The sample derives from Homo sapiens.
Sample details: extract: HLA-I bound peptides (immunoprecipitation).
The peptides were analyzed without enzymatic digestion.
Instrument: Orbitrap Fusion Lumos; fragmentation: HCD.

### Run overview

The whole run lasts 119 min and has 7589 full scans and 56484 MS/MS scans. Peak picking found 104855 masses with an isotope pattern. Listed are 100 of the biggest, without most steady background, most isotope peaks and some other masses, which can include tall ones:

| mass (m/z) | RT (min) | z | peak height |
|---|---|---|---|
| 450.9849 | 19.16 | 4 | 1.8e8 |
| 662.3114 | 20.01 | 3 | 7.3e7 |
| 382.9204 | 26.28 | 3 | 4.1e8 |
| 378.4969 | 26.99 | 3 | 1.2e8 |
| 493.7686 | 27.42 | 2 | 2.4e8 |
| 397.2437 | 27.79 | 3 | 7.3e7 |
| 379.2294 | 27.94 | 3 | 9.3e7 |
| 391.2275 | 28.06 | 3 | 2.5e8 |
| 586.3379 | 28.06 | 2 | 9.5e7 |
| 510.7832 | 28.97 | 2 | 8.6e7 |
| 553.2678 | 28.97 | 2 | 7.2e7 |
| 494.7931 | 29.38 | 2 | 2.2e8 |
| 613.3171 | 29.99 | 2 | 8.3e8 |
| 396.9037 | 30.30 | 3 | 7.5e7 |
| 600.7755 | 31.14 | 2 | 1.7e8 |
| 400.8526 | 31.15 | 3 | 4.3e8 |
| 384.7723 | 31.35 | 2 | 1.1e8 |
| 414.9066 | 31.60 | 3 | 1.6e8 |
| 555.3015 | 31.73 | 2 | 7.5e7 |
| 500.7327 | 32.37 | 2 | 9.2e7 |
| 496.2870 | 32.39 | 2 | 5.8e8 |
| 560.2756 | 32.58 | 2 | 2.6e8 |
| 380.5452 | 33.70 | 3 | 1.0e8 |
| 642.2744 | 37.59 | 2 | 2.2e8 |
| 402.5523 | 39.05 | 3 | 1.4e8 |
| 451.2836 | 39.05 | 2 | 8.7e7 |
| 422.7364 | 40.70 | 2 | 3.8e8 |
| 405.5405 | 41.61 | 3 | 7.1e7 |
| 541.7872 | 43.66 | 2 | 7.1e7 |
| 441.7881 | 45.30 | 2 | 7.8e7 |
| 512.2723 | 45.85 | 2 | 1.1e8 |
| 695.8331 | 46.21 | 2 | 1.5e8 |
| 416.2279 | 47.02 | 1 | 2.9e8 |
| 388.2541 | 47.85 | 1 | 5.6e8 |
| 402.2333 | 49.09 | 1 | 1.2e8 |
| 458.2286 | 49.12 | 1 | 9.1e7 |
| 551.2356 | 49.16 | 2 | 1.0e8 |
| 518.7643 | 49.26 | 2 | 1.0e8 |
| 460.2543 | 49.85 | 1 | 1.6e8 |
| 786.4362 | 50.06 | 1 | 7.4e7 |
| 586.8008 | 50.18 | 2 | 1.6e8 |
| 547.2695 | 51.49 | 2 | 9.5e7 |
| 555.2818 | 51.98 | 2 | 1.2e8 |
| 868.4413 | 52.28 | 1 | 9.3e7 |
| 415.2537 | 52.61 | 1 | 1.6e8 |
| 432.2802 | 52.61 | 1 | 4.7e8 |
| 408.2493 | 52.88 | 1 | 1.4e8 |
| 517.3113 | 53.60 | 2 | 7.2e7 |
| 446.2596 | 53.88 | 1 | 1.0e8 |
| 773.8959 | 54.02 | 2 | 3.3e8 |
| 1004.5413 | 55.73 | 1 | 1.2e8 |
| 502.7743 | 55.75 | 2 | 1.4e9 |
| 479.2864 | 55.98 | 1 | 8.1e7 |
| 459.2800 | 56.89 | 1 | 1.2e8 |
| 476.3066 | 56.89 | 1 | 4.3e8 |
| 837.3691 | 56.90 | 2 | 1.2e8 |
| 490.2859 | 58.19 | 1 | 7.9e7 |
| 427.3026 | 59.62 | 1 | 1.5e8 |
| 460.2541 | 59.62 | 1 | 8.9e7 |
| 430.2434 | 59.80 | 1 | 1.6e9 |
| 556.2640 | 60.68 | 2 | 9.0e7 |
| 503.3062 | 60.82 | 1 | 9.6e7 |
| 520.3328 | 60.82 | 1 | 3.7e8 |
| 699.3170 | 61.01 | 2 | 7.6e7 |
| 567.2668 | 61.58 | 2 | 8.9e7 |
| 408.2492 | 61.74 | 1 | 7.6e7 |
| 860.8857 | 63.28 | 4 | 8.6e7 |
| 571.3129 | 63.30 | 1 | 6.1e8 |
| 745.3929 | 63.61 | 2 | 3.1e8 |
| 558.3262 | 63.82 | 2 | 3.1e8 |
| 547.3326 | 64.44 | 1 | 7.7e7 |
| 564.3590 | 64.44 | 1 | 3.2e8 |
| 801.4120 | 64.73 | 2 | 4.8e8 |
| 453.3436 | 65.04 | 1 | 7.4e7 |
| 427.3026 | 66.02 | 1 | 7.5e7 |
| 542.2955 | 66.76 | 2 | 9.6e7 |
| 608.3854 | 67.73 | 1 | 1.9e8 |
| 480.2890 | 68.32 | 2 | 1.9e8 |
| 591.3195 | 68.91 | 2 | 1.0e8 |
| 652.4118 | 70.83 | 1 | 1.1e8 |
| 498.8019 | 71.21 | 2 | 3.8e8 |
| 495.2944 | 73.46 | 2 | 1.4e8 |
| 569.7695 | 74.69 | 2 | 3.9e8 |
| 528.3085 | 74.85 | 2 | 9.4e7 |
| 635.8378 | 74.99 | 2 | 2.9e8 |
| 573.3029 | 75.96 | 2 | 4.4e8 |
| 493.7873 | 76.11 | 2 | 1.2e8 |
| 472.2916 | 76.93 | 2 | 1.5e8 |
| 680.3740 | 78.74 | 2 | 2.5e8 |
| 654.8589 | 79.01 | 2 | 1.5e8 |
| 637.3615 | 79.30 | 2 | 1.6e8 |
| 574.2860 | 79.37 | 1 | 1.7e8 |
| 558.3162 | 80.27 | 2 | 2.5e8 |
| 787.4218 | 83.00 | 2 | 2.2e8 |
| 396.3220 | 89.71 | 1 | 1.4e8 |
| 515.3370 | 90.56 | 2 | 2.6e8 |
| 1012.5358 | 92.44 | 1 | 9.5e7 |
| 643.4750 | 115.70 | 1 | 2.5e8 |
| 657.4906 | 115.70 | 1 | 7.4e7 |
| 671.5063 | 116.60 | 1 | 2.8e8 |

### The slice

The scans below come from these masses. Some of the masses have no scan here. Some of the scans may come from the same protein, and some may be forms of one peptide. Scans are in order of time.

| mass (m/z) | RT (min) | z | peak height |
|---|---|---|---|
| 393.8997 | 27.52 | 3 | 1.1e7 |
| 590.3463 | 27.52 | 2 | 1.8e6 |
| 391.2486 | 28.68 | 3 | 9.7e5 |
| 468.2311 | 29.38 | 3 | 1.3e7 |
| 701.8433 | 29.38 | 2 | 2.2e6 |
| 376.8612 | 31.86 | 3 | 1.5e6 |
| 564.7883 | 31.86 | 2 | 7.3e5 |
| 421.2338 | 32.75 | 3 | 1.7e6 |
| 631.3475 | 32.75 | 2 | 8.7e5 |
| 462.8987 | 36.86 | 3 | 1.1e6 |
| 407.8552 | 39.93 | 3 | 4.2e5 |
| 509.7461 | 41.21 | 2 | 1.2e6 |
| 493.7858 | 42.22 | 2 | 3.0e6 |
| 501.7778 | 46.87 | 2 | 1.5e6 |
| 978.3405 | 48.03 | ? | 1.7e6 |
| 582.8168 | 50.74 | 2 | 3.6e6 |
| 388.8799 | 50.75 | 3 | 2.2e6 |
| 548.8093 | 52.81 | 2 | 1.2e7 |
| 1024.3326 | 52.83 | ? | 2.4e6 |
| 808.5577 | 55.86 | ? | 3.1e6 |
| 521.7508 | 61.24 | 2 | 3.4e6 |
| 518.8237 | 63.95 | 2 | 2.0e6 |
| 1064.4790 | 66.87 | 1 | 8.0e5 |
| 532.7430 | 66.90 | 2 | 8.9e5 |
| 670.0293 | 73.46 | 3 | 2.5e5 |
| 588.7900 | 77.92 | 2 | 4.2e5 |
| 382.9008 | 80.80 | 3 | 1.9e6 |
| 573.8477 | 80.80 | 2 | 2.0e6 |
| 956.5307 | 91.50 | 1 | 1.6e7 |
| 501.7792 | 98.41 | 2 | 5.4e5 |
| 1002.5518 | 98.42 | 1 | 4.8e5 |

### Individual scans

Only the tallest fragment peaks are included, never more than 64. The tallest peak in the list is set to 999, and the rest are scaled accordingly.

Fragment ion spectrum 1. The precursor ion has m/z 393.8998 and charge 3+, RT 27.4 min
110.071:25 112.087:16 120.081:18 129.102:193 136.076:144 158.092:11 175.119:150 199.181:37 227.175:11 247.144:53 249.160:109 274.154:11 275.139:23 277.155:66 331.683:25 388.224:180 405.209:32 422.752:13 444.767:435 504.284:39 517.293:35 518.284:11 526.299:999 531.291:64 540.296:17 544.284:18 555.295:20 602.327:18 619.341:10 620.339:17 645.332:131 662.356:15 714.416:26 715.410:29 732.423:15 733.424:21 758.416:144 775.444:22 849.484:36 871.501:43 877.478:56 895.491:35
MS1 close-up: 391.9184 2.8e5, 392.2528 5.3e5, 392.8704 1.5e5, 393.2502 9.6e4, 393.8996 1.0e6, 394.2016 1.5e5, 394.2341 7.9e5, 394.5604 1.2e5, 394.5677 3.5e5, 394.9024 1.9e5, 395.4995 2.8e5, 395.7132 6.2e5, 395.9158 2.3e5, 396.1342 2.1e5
ID: KYLITRTER (0.99)
Peak assignments: 175.119 y1, 405.209 y3, 662.356 y5, 331.683 y5++, 775.444 y6, 388.224 y6++, 444.767 y7++, 526.299 y8++, 158.092 y1-NH3, 544.284 y4-NH3, 645.332 y5-NH3, 758.416 y6-NH3, 871.501 y7-NH3, 517.293 y8-H2O++, 274.154 b2-H2O, 275.139 b2-NH3, 199.181 int(LI-CO), 227.175 int(LI), 249.160 int(YL-CO), 277.155 int(YL), 112.087 imm R-NH3, 136.076 imm Y

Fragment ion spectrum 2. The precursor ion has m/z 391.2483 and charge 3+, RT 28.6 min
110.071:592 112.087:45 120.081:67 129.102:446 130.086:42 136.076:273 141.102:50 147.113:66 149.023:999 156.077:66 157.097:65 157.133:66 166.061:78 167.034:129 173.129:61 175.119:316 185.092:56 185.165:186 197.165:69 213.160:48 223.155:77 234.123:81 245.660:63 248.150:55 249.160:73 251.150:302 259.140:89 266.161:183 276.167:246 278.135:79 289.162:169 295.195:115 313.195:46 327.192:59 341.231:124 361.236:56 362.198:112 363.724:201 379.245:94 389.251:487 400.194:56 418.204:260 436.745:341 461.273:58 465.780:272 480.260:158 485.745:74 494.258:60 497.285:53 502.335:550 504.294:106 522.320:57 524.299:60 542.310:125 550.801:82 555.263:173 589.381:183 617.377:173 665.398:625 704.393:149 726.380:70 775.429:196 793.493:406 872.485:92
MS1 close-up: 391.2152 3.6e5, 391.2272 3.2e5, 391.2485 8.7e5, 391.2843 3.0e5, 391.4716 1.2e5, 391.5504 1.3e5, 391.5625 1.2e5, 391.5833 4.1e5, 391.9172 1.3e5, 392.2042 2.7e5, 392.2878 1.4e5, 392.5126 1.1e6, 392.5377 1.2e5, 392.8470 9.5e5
ID: KLHKYLITR (0.99)
Peak assignments: 175.119 y1, 276.167 y2, 389.251 y3, 502.335 y4, 665.398 y5, 793.493 y6, 465.780 y7++, 522.320 y8++, 379.245 b3, 259.140 y2-NH3, 361.236 b3-H2O, 245.660 b4-NH3++, 327.192 b5-NH3++, 542.310 int(LHKY), 110.071 imm H, 112.087 imm R-NH3, 136.076 imm Y
Apparently also in the isolation window: VLSPADKTNVK [z=3] - 147.113 y1, 213.160 b2, 461.273 y4, 704.393 y6, 775.429 y7, 872.485 y8

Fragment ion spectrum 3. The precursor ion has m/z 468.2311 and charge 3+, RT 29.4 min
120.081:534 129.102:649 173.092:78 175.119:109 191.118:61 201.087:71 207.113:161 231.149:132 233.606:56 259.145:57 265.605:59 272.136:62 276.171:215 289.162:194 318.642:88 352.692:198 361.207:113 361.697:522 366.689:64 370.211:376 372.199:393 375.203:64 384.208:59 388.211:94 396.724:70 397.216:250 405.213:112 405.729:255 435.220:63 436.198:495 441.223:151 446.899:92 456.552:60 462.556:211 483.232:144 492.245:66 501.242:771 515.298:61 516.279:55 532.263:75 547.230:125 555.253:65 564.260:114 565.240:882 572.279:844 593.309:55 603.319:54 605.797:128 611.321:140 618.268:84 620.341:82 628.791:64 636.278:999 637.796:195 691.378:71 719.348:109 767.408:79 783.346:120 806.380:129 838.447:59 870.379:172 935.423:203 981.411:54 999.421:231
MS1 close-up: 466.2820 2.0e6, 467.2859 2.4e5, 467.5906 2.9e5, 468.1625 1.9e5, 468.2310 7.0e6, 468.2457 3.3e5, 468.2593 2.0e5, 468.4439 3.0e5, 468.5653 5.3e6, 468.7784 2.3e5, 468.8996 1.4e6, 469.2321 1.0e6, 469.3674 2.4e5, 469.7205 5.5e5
ID: KFKESFAEM[Oxidation]NR (0.99)
Peak assignments: 175.119 y1, 289.162 y2, 436.198 y3, 565.240 y4, 636.278 y5, 318.642 y5++, 783.346 y6, 870.379 y7, 999.421 y8, 564.260 y9++, 637.796 y10++, 276.171 b2, 620.341 b5, 767.408 b6, 384.208 b6++, 838.447 b7, 272.136 y2-NH3, 372.199 y3-CH4SO, 501.242 y4-CH4SO, 547.230 y4-H2O, 572.279 y5-CH4SO, 618.268 y5-H2O, 719.348 y6-CH4SO, 806.380 y7-CH4SO, 935.423 y8-CH4SO, 981.411 y8-H2O, 532.263 y9-CH4SO++, 555.253 y9-H2O++, 605.797 y10-CH4SO++, 628.791 y10-H2O++, 259.145 b2-NH3, 515.298 b4-H2O, 516.279 b4-NH3, 603.319 b5-NH3, 375.203 b6-H2O++, 446.899 prec-CH4SO+++, 462.556 prec-NH3+++, 173.092 int(AE-CO), 201.087 int(AE), 405.213 int(FKE), 492.245 int(FKES), 120.081 imm F

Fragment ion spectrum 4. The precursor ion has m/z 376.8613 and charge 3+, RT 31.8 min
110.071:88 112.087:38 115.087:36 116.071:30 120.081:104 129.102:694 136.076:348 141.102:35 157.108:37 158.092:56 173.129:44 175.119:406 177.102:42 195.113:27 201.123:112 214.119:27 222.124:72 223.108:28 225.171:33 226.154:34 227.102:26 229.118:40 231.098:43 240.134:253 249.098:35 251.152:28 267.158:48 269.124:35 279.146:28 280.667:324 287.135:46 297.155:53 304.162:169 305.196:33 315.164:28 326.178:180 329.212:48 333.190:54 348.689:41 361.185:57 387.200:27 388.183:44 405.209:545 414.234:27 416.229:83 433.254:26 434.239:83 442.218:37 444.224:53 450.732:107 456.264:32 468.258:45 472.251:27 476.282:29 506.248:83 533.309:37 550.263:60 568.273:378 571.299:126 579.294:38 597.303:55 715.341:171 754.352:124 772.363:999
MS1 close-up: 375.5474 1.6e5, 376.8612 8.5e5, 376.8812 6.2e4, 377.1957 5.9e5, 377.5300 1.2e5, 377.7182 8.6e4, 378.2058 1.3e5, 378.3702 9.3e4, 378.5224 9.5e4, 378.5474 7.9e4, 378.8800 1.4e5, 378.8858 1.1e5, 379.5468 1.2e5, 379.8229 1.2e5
ID: VEKGFYTER (0.99)
Peak assignments: 175.119 y1, 304.162 y2, 405.209 y3, 568.273 y4, 715.341 y5, 772.363 y6, 450.732 y7++, 229.118 b2, 414.234 b4, 157.108 y1-H2O, 158.092 y1-NH3, 287.135 y2-NH3, 387.200 y3-H2O, 388.183 y3-NH3, 550.263 y4-H2O, 754.352 y6-H2O, 442.218 y7-NH3++, 506.248 y8-H2O++, 201.123 a2, 231.098 int(TE), 297.155 int(EKG-H2O), 315.164 int(EKG), 333.190 int(KGF), 112.087 imm R-NH3, 120.081 imm F, 136.076 imm Y

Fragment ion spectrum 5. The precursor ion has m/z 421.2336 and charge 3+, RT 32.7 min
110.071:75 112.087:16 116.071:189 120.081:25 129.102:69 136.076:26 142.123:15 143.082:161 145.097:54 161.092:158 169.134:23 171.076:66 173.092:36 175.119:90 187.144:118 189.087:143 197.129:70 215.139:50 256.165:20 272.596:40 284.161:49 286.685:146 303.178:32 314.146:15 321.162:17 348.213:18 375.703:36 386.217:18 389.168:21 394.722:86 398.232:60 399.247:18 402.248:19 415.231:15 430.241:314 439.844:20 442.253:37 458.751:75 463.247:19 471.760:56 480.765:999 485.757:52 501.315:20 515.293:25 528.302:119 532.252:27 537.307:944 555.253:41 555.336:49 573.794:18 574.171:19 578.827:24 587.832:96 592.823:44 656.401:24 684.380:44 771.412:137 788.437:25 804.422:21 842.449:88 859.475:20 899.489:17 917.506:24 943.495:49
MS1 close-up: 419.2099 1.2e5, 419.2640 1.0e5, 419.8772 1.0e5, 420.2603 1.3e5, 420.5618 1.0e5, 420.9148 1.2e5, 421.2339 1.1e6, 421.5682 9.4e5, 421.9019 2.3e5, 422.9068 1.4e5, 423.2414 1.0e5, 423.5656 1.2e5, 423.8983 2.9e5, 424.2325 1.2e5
ID: STLTASEIRQR (0.99)
Peak assignments: 175.119 y1, 303.178 y2, 286.685 y4++, 788.437 y6, 394.722 y6++, 859.475 y7, 430.241 y7++, 480.765 y8++, 537.307 y9++, 587.832 y10++, 189.087 b2, 442.253 y3-NH3, 555.336 y4-NH3, 684.380 y5-NH3, 771.412 y6-NH3, 842.449 y7-NH3, 943.495 y8-NH3, 471.760 y8-H2O++, 528.302 y9-H2O++, 578.827 y10-H2O++, 171.076 b2-H2O, 284.161 b3-H2O, 161.092 a2, 415.231 prec-H2O+++, 145.097 int(TA-CO), 173.092 int(TA), 187.144 int(TL-CO), 197.129 int(TL-H2O), 215.139 int(TL), 389.168 int(TASE), 112.087 imm R-NH3

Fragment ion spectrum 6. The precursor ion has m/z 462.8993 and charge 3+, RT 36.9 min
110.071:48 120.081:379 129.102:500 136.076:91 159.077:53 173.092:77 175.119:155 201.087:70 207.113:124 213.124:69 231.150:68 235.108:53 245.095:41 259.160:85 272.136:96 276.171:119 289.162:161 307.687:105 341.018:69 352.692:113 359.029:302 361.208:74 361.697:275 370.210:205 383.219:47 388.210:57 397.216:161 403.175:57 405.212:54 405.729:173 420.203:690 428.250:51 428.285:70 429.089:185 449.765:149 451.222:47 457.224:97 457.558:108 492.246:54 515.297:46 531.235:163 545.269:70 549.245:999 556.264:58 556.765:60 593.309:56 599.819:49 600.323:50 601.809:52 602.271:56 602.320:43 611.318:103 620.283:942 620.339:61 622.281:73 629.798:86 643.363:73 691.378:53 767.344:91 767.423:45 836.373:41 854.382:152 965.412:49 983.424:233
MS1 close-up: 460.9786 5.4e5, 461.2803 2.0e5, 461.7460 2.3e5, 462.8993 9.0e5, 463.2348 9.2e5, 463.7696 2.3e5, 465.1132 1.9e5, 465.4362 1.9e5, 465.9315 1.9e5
Compared with scan 3, the neutral mass is about 16.00 Da lighter. Recurring here: scan 3's b2, b5, y1 and y2. Moved by the same mass: that scan's y3 to 420.203, y4 to 549.245, y5 to 620.283, y6 to 767.344, y7 to 854.382.
ID: KFKESFAEMNR (0.99)
Peak assignments: 175.119 y1, 289.162 y2, 420.203 y3, 549.245 y4, 620.283 y5, 767.344 y6, 854.382 y7, 983.424 y8, 556.264 y9++, 629.798 y10++, 276.171 b2, 620.339 b5, 272.136 y2-NH3, 403.175 y3-NH3, 531.235 y4-H2O, 602.271 y5-H2O, 836.373 y7-H2O, 965.412 y8-H2O, 515.297 b4-H2O, 457.224 prec-NH3+++, 173.092 int(AE-CO), 201.087 int(AE), 207.113 int(SF-CO), 235.108 int(SF), 405.212 int(FKE), 492.246 int(FKES), 120.081 imm F, 457.558 prec-NH3+++ iso1, 556.765 y9++ iso1

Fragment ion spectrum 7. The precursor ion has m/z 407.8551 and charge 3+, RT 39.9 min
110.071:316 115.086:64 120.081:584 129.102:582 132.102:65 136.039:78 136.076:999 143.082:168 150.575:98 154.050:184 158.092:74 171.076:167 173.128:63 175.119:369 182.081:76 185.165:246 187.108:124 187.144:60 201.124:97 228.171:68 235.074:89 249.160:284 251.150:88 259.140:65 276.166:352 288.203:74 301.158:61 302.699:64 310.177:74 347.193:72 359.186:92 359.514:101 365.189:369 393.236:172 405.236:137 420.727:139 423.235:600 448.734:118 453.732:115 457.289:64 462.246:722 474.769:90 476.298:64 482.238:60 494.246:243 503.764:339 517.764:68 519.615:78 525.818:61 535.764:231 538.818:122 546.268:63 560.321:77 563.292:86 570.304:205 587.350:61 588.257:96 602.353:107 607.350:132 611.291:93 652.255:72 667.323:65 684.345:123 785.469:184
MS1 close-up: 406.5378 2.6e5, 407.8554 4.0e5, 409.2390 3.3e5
ID: no peptide assigned

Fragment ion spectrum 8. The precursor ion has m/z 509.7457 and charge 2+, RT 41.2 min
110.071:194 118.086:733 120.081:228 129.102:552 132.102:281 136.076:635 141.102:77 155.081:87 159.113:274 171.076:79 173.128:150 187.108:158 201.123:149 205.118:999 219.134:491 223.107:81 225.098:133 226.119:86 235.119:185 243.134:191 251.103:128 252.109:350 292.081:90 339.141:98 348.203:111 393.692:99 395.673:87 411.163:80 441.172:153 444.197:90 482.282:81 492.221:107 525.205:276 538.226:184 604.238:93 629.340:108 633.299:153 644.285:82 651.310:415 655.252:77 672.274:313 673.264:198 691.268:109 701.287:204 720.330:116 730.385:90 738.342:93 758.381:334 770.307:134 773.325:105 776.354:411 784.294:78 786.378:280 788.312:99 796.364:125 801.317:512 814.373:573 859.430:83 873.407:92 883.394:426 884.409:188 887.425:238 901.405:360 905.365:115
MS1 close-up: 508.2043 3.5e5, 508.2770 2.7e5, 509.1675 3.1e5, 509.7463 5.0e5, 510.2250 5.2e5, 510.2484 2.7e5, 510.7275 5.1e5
ID: LPHSSEYSV (0.98)
Peak assignments: 118.086 y1, 205.118 y2, 348.203 b3, 651.310 b6, 814.373 b7, 901.405 b8, 187.108 y2-H2O, 395.673 y7-H2O++, 444.197 y8-H2O++, 633.299 b6-H2O, 796.364 b7-H2O, 883.394 b8-H2O, 786.378 a7, 873.407 a8, 441.172 int(HSSE), 538.226 int(PHSSE), 701.287 int(PHSSEY), 110.071 imm H, 136.076 imm Y
Apparently also in the isolation window: NHSADFETV [z=2] - 219.134 y2, 252.109 b2, 339.141 b3, 525.205 b5, 672.274 b6, 801.317 b7

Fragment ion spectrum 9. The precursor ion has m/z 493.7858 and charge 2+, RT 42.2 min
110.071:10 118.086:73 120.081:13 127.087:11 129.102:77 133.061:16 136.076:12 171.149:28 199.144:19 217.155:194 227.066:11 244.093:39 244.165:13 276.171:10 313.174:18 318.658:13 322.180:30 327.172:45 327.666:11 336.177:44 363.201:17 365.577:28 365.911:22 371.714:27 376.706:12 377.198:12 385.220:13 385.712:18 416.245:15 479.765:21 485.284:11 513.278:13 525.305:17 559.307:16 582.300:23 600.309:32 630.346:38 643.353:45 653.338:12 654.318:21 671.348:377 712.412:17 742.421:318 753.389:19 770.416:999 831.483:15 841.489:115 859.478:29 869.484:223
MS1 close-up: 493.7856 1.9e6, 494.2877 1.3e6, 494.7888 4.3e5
ID: LRDQSAVVV (0.99)
Peak assignments: 118.086 y1, 217.155 y2, 385.220 b3, 513.278 b4, 600.309 b5, 671.348 b6, 336.177 b6++, 770.416 b7, 385.712 b7++, 869.484 b8, 199.144 y2-H2O, 582.300 b5-H2O, 653.338 b6-H2O, 654.318 b6-NH3, 327.172 b6-H2O++, 327.666 b6-NH3++, 753.389 b7-NH3, 376.706 b7-H2O++, 377.198 b7-NH3++, 485.284 a4, 643.353 a6, 742.421 a7, 841.489 a8, 244.093 int(DQ)

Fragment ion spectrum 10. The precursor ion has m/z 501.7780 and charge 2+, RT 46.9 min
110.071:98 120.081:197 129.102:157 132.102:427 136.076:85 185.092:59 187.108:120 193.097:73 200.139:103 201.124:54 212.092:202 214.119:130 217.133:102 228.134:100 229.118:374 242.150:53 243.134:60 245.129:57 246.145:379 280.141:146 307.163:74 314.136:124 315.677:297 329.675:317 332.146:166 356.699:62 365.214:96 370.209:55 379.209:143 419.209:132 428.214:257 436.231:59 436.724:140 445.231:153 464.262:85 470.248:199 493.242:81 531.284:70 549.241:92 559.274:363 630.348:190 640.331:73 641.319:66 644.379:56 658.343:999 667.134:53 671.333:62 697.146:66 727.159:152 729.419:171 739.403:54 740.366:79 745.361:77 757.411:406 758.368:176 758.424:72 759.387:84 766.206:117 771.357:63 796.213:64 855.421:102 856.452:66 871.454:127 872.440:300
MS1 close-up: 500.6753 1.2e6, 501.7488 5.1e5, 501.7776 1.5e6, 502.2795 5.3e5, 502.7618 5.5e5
ID: GHHLNVVNL (0.99)
Peak assignments: 132.102 y1, 246.145 y2, 332.146 b3, 445.231 b4, 559.274 b5, 280.141 b5++, 658.343 b6, 329.675 b6++, 757.411 b7, 379.209 b7++, 871.454 b8, 436.231 b8++, 228.134 y2-H2O, 229.118 y2-NH3, 314.136 b3-H2O, 640.331 b6-H2O, 641.319 b6-NH3, 739.403 b7-H2O, 630.348 a6, 729.419 a7, 214.119 int(NV), 464.262 int(HLNV), 110.071 imm H

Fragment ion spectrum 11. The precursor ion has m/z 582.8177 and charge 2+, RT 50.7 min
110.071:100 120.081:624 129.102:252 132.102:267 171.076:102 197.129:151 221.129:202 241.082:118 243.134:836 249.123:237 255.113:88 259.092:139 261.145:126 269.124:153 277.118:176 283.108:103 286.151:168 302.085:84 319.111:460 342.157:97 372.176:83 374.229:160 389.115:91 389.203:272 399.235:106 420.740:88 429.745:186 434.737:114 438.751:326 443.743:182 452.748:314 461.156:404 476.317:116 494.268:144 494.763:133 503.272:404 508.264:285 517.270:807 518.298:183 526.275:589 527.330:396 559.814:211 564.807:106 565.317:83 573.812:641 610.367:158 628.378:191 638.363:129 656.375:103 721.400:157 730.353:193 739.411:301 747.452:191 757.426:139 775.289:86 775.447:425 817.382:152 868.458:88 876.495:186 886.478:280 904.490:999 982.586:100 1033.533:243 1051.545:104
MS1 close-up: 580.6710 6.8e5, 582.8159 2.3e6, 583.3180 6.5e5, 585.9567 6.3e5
ID: ERIKTFEEL (0.99)
Peak assignments: 132.102 y1, 261.145 y2, 518.298 y8++, 286.151 b2, 399.235 b3, 527.330 b4, 628.378 b5, 775.447 b6, 904.490 b7, 452.748 b7++, 1033.533 b8, 517.270 b8++, 243.134 y2-H2O, 372.176 y3-H2O, 269.124 b2-NH3, 610.367 b5-H2O, 886.478 b7-H2O, 443.743 b7-H2O++, 508.264 b8-H2O++, 747.452 a6, 876.495 a7, 573.812 prec-H2O++, 221.129 int(TF-CO), 241.082 int(EE-H2O), 249.123 int(TF), 259.092 int(EE), 277.118 int(FE), 120.081 imm F

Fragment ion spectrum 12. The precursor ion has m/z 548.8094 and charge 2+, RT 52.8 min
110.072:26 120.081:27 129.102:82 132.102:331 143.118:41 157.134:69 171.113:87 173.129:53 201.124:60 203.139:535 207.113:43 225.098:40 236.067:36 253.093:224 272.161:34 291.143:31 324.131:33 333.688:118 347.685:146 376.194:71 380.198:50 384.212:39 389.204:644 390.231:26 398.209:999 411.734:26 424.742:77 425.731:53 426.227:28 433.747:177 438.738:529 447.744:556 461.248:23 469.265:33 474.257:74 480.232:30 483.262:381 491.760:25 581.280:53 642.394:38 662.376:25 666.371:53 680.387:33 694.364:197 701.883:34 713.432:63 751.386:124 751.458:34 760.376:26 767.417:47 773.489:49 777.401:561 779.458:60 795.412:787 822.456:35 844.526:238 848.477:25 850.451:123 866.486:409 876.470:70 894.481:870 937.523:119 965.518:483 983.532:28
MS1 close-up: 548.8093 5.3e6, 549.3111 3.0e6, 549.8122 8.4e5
ID: DHARTITVAL (0.99)
Peak assignments: 132.102 y1, 203.139 y2, 773.489 y7, 844.526 y8, 253.093 b2, 324.131 b3, 480.232 b4, 581.280 b5, 291.143 b5++, 694.364 b6, 347.685 b6++, 795.412 b7, 398.209 b7++, 894.481 b8, 447.744 b8++, 965.518 b9, 483.262 b9++, 777.401 b7-H2O, 389.204 b7-H2O++, 876.470 b8-H2O, 438.738 b8-H2O++, 474.257 b9-H2O++, 225.098 a2, 666.371 a6, 767.417 a7, 866.486 a8, 937.523 a9, 143.118 int(VA-CO), 171.113 int(VA), 173.129 int(TV-CO), 201.124 int(TV), 272.161 int(TVA), 110.072 imm H

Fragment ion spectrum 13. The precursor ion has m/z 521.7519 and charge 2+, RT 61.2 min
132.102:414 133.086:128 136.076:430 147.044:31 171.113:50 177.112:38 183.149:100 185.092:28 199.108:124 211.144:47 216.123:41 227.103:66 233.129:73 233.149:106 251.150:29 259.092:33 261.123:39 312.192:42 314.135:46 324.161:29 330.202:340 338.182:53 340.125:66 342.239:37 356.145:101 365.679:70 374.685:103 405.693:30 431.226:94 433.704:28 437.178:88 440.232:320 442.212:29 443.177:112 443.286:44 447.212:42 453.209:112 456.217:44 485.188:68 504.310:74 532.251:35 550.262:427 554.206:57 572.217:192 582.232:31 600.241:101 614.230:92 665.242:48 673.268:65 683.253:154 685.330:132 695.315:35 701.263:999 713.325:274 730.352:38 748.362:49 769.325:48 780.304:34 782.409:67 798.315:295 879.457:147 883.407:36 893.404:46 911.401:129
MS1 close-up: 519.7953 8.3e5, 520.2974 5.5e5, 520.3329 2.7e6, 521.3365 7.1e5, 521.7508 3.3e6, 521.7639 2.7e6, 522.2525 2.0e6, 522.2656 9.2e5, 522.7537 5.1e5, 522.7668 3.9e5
ID: SPEEEEPIL (0.99)
Peak assignments: 132.102 y1, 342.239 y3, 185.092 b2, 314.135 b3, 443.177 b4, 572.217 b5, 701.263 b6, 798.315 b7, 911.401 b8, 554.206 b5-H2O, 683.253 b6-H2O, 780.304 b7-H2O, 673.268 a6, 883.407 a8, 356.145 int(PEE), 485.188 int(PEEE), 614.230 int(PEEEE)
Apparently also in the isolation window: YPDSHLPTL [z=2] - 233.149 y2, 261.123 b2, 330.202 y3, 443.286 y4, 600.241 b5, 713.325 b6, 782.409 y7, 879.457 y8

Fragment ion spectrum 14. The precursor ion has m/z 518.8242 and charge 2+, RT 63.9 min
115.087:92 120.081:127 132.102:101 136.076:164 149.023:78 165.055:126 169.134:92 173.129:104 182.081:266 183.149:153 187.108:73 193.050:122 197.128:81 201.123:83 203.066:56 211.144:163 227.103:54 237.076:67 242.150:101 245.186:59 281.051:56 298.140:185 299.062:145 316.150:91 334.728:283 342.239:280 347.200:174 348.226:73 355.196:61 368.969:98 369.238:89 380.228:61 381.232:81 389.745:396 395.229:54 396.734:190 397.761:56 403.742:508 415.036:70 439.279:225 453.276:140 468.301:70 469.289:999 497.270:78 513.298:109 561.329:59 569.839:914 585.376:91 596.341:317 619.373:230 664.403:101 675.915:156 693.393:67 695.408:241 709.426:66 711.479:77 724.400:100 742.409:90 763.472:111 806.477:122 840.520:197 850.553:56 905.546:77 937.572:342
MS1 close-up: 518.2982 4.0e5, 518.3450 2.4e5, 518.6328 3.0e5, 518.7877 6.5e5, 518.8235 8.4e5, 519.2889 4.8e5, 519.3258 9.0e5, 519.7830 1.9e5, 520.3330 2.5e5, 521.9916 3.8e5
ID: VPEKLQPLL (0.99)
Peak assignments: 132.102 y1, 245.186 y2, 342.239 y3, 711.479 y6, 840.520 y7, 937.572 y8, 469.289 y8++, 197.128 b2, 695.408 b6, 396.734 b7++, 905.546 b8, 453.276 b8++, 169.134 a2, 355.196 int(PEK), 596.341 int(PEKLQ), 693.393 int(PEKLQP)

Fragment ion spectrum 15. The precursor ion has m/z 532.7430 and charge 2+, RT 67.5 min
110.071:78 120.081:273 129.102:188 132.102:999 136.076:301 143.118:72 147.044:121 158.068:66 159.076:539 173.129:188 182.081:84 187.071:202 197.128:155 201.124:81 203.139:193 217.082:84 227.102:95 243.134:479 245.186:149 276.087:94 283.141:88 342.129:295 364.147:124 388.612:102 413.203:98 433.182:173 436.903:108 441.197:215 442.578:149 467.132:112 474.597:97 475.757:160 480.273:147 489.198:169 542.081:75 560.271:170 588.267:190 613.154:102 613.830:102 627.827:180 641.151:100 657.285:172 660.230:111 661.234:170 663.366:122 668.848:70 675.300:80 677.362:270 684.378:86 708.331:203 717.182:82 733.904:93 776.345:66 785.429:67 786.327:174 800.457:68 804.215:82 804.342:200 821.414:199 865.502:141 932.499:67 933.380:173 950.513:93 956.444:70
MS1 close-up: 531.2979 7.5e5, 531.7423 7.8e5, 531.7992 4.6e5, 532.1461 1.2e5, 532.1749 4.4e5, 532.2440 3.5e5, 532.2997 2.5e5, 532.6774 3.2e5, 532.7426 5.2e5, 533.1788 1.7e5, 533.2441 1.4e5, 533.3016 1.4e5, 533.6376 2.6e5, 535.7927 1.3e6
ID: FPEDVSEEL (0.98)
Peak assignments: 132.102 y1, 489.198 b4, 588.267 b5, 675.300 b6, 804.342 b7, 933.380 b8, 243.134 y2-H2O, 657.285 b6-H2O, 786.327 b7-H2O, 560.271 a5, 776.345 a7, 342.129 int(PED), 441.197 int(PEDV), 120.081 imm F

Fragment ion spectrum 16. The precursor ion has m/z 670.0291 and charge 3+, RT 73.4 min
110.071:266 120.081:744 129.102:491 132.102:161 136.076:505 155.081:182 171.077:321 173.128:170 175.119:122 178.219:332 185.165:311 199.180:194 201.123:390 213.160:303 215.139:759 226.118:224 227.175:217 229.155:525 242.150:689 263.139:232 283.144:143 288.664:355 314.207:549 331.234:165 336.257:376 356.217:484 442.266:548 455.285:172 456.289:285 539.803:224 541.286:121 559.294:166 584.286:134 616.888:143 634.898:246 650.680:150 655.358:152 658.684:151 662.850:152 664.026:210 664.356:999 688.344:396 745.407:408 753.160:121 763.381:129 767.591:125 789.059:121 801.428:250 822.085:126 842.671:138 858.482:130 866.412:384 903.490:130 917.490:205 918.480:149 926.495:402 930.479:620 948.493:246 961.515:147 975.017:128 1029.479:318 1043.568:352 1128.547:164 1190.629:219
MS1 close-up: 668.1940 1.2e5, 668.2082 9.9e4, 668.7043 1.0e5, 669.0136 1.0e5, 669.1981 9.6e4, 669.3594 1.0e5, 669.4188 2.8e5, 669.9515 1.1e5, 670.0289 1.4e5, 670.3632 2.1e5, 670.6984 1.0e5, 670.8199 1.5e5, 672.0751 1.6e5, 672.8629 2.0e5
ID: RQQQFLEIFLEGTRSR (0.99)
Peak assignments: 175.119 y1, 288.664 y5++, 539.803 y9++, 926.495 y15++, 541.286 b4, 688.344 b5, 801.428 b6, 930.479 b7, 1043.568 b8, 1190.629 b9, 745.407 b12++, 917.490 b15++, 559.294 y5-NH3, 948.493 y8-NH3, 664.026 prec-H2O+++, 664.356 prec-NH3+++, 356.217 int(LEI), 120.081 imm F

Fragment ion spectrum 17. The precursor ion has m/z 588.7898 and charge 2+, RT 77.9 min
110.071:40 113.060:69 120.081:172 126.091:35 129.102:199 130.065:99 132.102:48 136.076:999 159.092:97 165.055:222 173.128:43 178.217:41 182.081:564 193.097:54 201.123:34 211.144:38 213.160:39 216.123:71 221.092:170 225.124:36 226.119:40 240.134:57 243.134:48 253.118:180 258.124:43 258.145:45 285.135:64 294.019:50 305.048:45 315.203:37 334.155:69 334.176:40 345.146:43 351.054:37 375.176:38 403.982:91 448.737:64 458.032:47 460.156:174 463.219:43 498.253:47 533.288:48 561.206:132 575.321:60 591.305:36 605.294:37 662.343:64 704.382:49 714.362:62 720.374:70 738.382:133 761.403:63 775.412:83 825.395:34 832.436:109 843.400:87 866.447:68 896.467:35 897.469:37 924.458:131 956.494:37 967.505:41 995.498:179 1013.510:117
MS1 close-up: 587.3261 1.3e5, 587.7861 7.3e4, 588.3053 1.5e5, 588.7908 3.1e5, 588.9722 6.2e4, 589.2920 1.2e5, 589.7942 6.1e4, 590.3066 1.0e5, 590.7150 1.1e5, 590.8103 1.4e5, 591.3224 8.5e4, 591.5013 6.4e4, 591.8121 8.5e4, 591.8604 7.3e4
ID: YGLEKFWAY (0.99)
Peak assignments: 182.081 y1, 253.118 y2, 714.362 y5, 843.400 y6, 956.494 y7, 1013.510 y8, 221.092 b2, 334.176 b3, 463.219 b4, 738.382 b6, 924.458 b7, 995.498 b8, 498.253 b8++, 825.395 y6-H2O, 720.374 b6-H2O, 193.097 a2, 896.467 a7, 967.505 a8, 225.124 int(LE-H2O), 240.134 int(EK-H2O), 243.134 int(LE), 258.124 int(WA), 258.145 int(EK), 334.155 int(FW), 533.288 int(KFWA), 120.081 imm F, 136.076 imm Y, 159.092 imm W, 897.469 a7 iso1

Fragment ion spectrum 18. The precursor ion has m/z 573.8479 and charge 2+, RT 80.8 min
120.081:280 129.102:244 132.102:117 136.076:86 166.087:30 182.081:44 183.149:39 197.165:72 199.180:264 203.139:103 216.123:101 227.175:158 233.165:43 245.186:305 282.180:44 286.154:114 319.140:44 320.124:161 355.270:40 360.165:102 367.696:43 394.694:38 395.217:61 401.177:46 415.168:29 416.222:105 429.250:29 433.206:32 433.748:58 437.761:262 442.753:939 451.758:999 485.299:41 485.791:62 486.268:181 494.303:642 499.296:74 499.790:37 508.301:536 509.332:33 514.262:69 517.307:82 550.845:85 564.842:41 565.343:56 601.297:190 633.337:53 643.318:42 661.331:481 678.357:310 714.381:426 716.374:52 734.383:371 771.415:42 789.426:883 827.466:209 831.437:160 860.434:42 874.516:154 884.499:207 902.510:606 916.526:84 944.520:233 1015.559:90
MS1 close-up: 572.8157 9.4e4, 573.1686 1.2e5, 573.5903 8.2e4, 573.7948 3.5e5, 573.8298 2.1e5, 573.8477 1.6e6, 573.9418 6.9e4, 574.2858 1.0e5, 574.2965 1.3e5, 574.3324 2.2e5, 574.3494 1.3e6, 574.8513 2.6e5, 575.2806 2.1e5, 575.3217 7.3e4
ID: ERDLFKLIL (0.99)
Peak assignments: 132.102 y1, 245.186 y2, 509.332 y8++, 286.154 b2, 401.177 b3, 514.262 b4, 661.331 b5, 789.426 b6, 395.217 b6++, 902.510 b7, 451.758 b7++, 508.301 b8++, 227.175 y2-H2O, 643.318 b5-H2O, 771.415 b6-H2O, 884.499 b7-H2O, 442.753 b7-H2O++, 499.296 b8-H2O++, 499.790 b8-NH3++, 486.268 a4, 633.337 a5, 874.516 a7, 564.842 prec-H2O++, 355.270 int(KLI), 120.081 imm F, 565.343 prec-H2O++ iso1

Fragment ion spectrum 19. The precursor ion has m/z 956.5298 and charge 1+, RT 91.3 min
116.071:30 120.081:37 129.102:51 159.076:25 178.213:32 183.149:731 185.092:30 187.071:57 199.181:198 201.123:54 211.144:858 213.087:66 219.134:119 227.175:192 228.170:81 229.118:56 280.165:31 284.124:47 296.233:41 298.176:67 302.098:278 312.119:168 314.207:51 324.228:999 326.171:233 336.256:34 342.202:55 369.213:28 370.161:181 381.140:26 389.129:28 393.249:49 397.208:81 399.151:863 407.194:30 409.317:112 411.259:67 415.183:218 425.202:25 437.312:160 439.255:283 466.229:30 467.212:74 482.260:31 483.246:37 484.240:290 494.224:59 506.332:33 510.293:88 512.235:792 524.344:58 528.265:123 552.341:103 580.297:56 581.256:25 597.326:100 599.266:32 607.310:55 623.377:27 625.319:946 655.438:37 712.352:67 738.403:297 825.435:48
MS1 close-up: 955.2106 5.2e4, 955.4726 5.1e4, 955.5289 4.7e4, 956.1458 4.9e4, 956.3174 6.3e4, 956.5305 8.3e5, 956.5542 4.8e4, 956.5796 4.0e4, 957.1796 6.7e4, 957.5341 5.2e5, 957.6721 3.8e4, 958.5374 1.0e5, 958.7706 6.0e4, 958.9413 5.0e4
ID: DADPILISL (0.99)
Peak assignments: 219.134 y2, 655.438 y6, 187.071 b2, 302.098 b3, 399.151 b4, 512.235 b5, 625.319 b6, 738.403 b7, 825.435 b8, 201.123 y2-H2O, 314.207 y3-H2O, 381.140 b4-H2O, 494.224 b5-H2O, 607.310 b6-H2O, 159.076 a2, 484.240 a5, 597.326 a6, 284.124 int(ADP), 324.228 int(PIL), 326.171 int(DPI), 397.208 int(ADPI), 437.312 int(PILI), 439.255 int(DPIL), 524.344 int(PILIS)

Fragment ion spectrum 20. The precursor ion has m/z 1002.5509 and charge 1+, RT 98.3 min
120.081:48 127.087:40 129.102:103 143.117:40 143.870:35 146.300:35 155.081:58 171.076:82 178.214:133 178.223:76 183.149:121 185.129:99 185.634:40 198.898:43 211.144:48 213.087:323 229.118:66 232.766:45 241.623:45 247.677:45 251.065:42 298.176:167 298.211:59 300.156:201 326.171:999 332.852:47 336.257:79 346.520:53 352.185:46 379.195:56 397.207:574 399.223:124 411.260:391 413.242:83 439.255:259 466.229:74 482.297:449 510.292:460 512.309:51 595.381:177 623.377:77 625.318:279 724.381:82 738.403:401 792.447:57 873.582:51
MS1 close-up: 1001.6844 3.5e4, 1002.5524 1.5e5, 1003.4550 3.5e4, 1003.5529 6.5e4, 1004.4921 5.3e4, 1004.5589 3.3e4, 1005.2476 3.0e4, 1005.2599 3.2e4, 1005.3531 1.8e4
ID: LPDIALDVF (0.98)
Peak assignments: 211.144 b2, 326.171 b3, 439.255 b4, 510.292 b5, 623.377 b6, 738.403 b7, 183.149 a2, 298.176 a3, 411.260 a4, 482.297 a5, 595.381 a6, 298.211 int(IAL), 300.156 int(DIA), 397.207 int(PDIA), 399.223 int(ALDV), 413.242 int(DIAL), 625.318 int(PDIALD), 120.081 imm F

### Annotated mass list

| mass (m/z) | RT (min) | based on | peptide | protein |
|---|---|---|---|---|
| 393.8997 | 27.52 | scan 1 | KYLITRTER | GPAM |
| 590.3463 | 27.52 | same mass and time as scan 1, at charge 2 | KYLITRTER | GPAM |
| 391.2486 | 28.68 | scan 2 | KLHKYLITR | GPAM |
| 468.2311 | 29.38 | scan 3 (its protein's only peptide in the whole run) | KFKESFAEM[Oxidation]NR | COX4I1 (rests on one peptide) |
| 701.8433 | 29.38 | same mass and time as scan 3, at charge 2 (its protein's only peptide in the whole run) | KFKESFAEM[Oxidation]NR | COX4I1 (rests on one peptide) |
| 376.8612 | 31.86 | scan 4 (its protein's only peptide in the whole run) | VEKGFYTER | CAMK1 (rests on one peptide) |
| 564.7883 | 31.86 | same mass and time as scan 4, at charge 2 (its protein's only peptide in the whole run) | VEKGFYTER | CAMK1 (rests on one peptide) |
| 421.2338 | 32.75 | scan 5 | STLTASEIRQR | AARS1 |
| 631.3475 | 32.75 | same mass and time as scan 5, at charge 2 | STLTASEIRQR | AARS1 |
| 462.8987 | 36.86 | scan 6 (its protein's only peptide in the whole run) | KFKESFAEMNR | COX4I1 (rests on one peptide) |
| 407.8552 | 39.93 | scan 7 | unknown | - |
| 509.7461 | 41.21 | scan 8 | LPHSSEYSV | GPAM |
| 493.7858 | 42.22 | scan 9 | LRDQSAVVV | GTF2I (or a close relative) |
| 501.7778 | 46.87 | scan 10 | GHHLNVVNL | FLT1 (or a close relative) |
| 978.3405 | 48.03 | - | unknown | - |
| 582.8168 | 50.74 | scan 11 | ERIKTFEEL | FLT1 |
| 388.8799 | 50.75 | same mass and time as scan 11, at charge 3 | ERIKTFEEL | FLT1 |
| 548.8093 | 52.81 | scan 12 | DHARTITVAL | AARS1 |
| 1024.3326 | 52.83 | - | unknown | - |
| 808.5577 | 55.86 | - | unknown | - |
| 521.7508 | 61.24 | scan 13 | SPEEEEPIL | FRMD8 (or a close relative) |
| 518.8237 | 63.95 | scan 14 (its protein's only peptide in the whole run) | VPEKLQPLL | C14orf119 (rests on one peptide) |
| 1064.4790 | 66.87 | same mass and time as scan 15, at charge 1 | FPEDVSEEL | RDX |
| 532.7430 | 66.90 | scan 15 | FPEDVSEEL | RDX |
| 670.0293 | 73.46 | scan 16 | RQQQFLEIFLEGTRSR | GPAM |
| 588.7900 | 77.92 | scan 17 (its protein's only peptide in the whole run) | YGLEKFWAY | LARP1B (rests on one peptide) |
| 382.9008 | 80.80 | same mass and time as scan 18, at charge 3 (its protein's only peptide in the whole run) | ERDLFKLIL | IL18 (rests on one peptide) |
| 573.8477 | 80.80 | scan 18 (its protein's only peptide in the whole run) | ERDLFKLIL | IL18 (rests on one peptide) |
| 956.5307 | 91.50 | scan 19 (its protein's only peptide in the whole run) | DADPILISL | CORO1B (rests on one peptide) |
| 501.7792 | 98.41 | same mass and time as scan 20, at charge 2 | LPDIALDVF | FRMD8 (or a close relative) |
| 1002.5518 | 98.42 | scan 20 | LPDIALDVF | FRMD8 (or a close relative) |

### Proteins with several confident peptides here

- Scans 1, 2, 8 and 16: 4 peptides of Glycerol-3-phosphate acyltransferase 1, mitochondrial (GPAM, Q9HCL2). These scans cover residues 16-24, 305-320 and 754-765 of its 828 residues.
- Scans 5 and 12: 2 peptides of Alanine--tRNA ligase, cytoplasmic (AARS1, P49588). These scans cover residues 3-13 and 300-309 of its 968 residues.
- Scans 10 and 11: 2 peptides of Vascular endothelial growth factor receptor 1 (FLT1, P17948). These scans cover residues 886-894 and 1223-1231 of its 1338 residues. 1 of the peptides could also come from a close relative.
- Scans 13 and 20: 2 peptides of FERM domain-containing protein 8 (FRMD8, Q9BZ67). These scans cover residues 67-75 and 326-334 of its 464 residues. Each could also come from a close relative.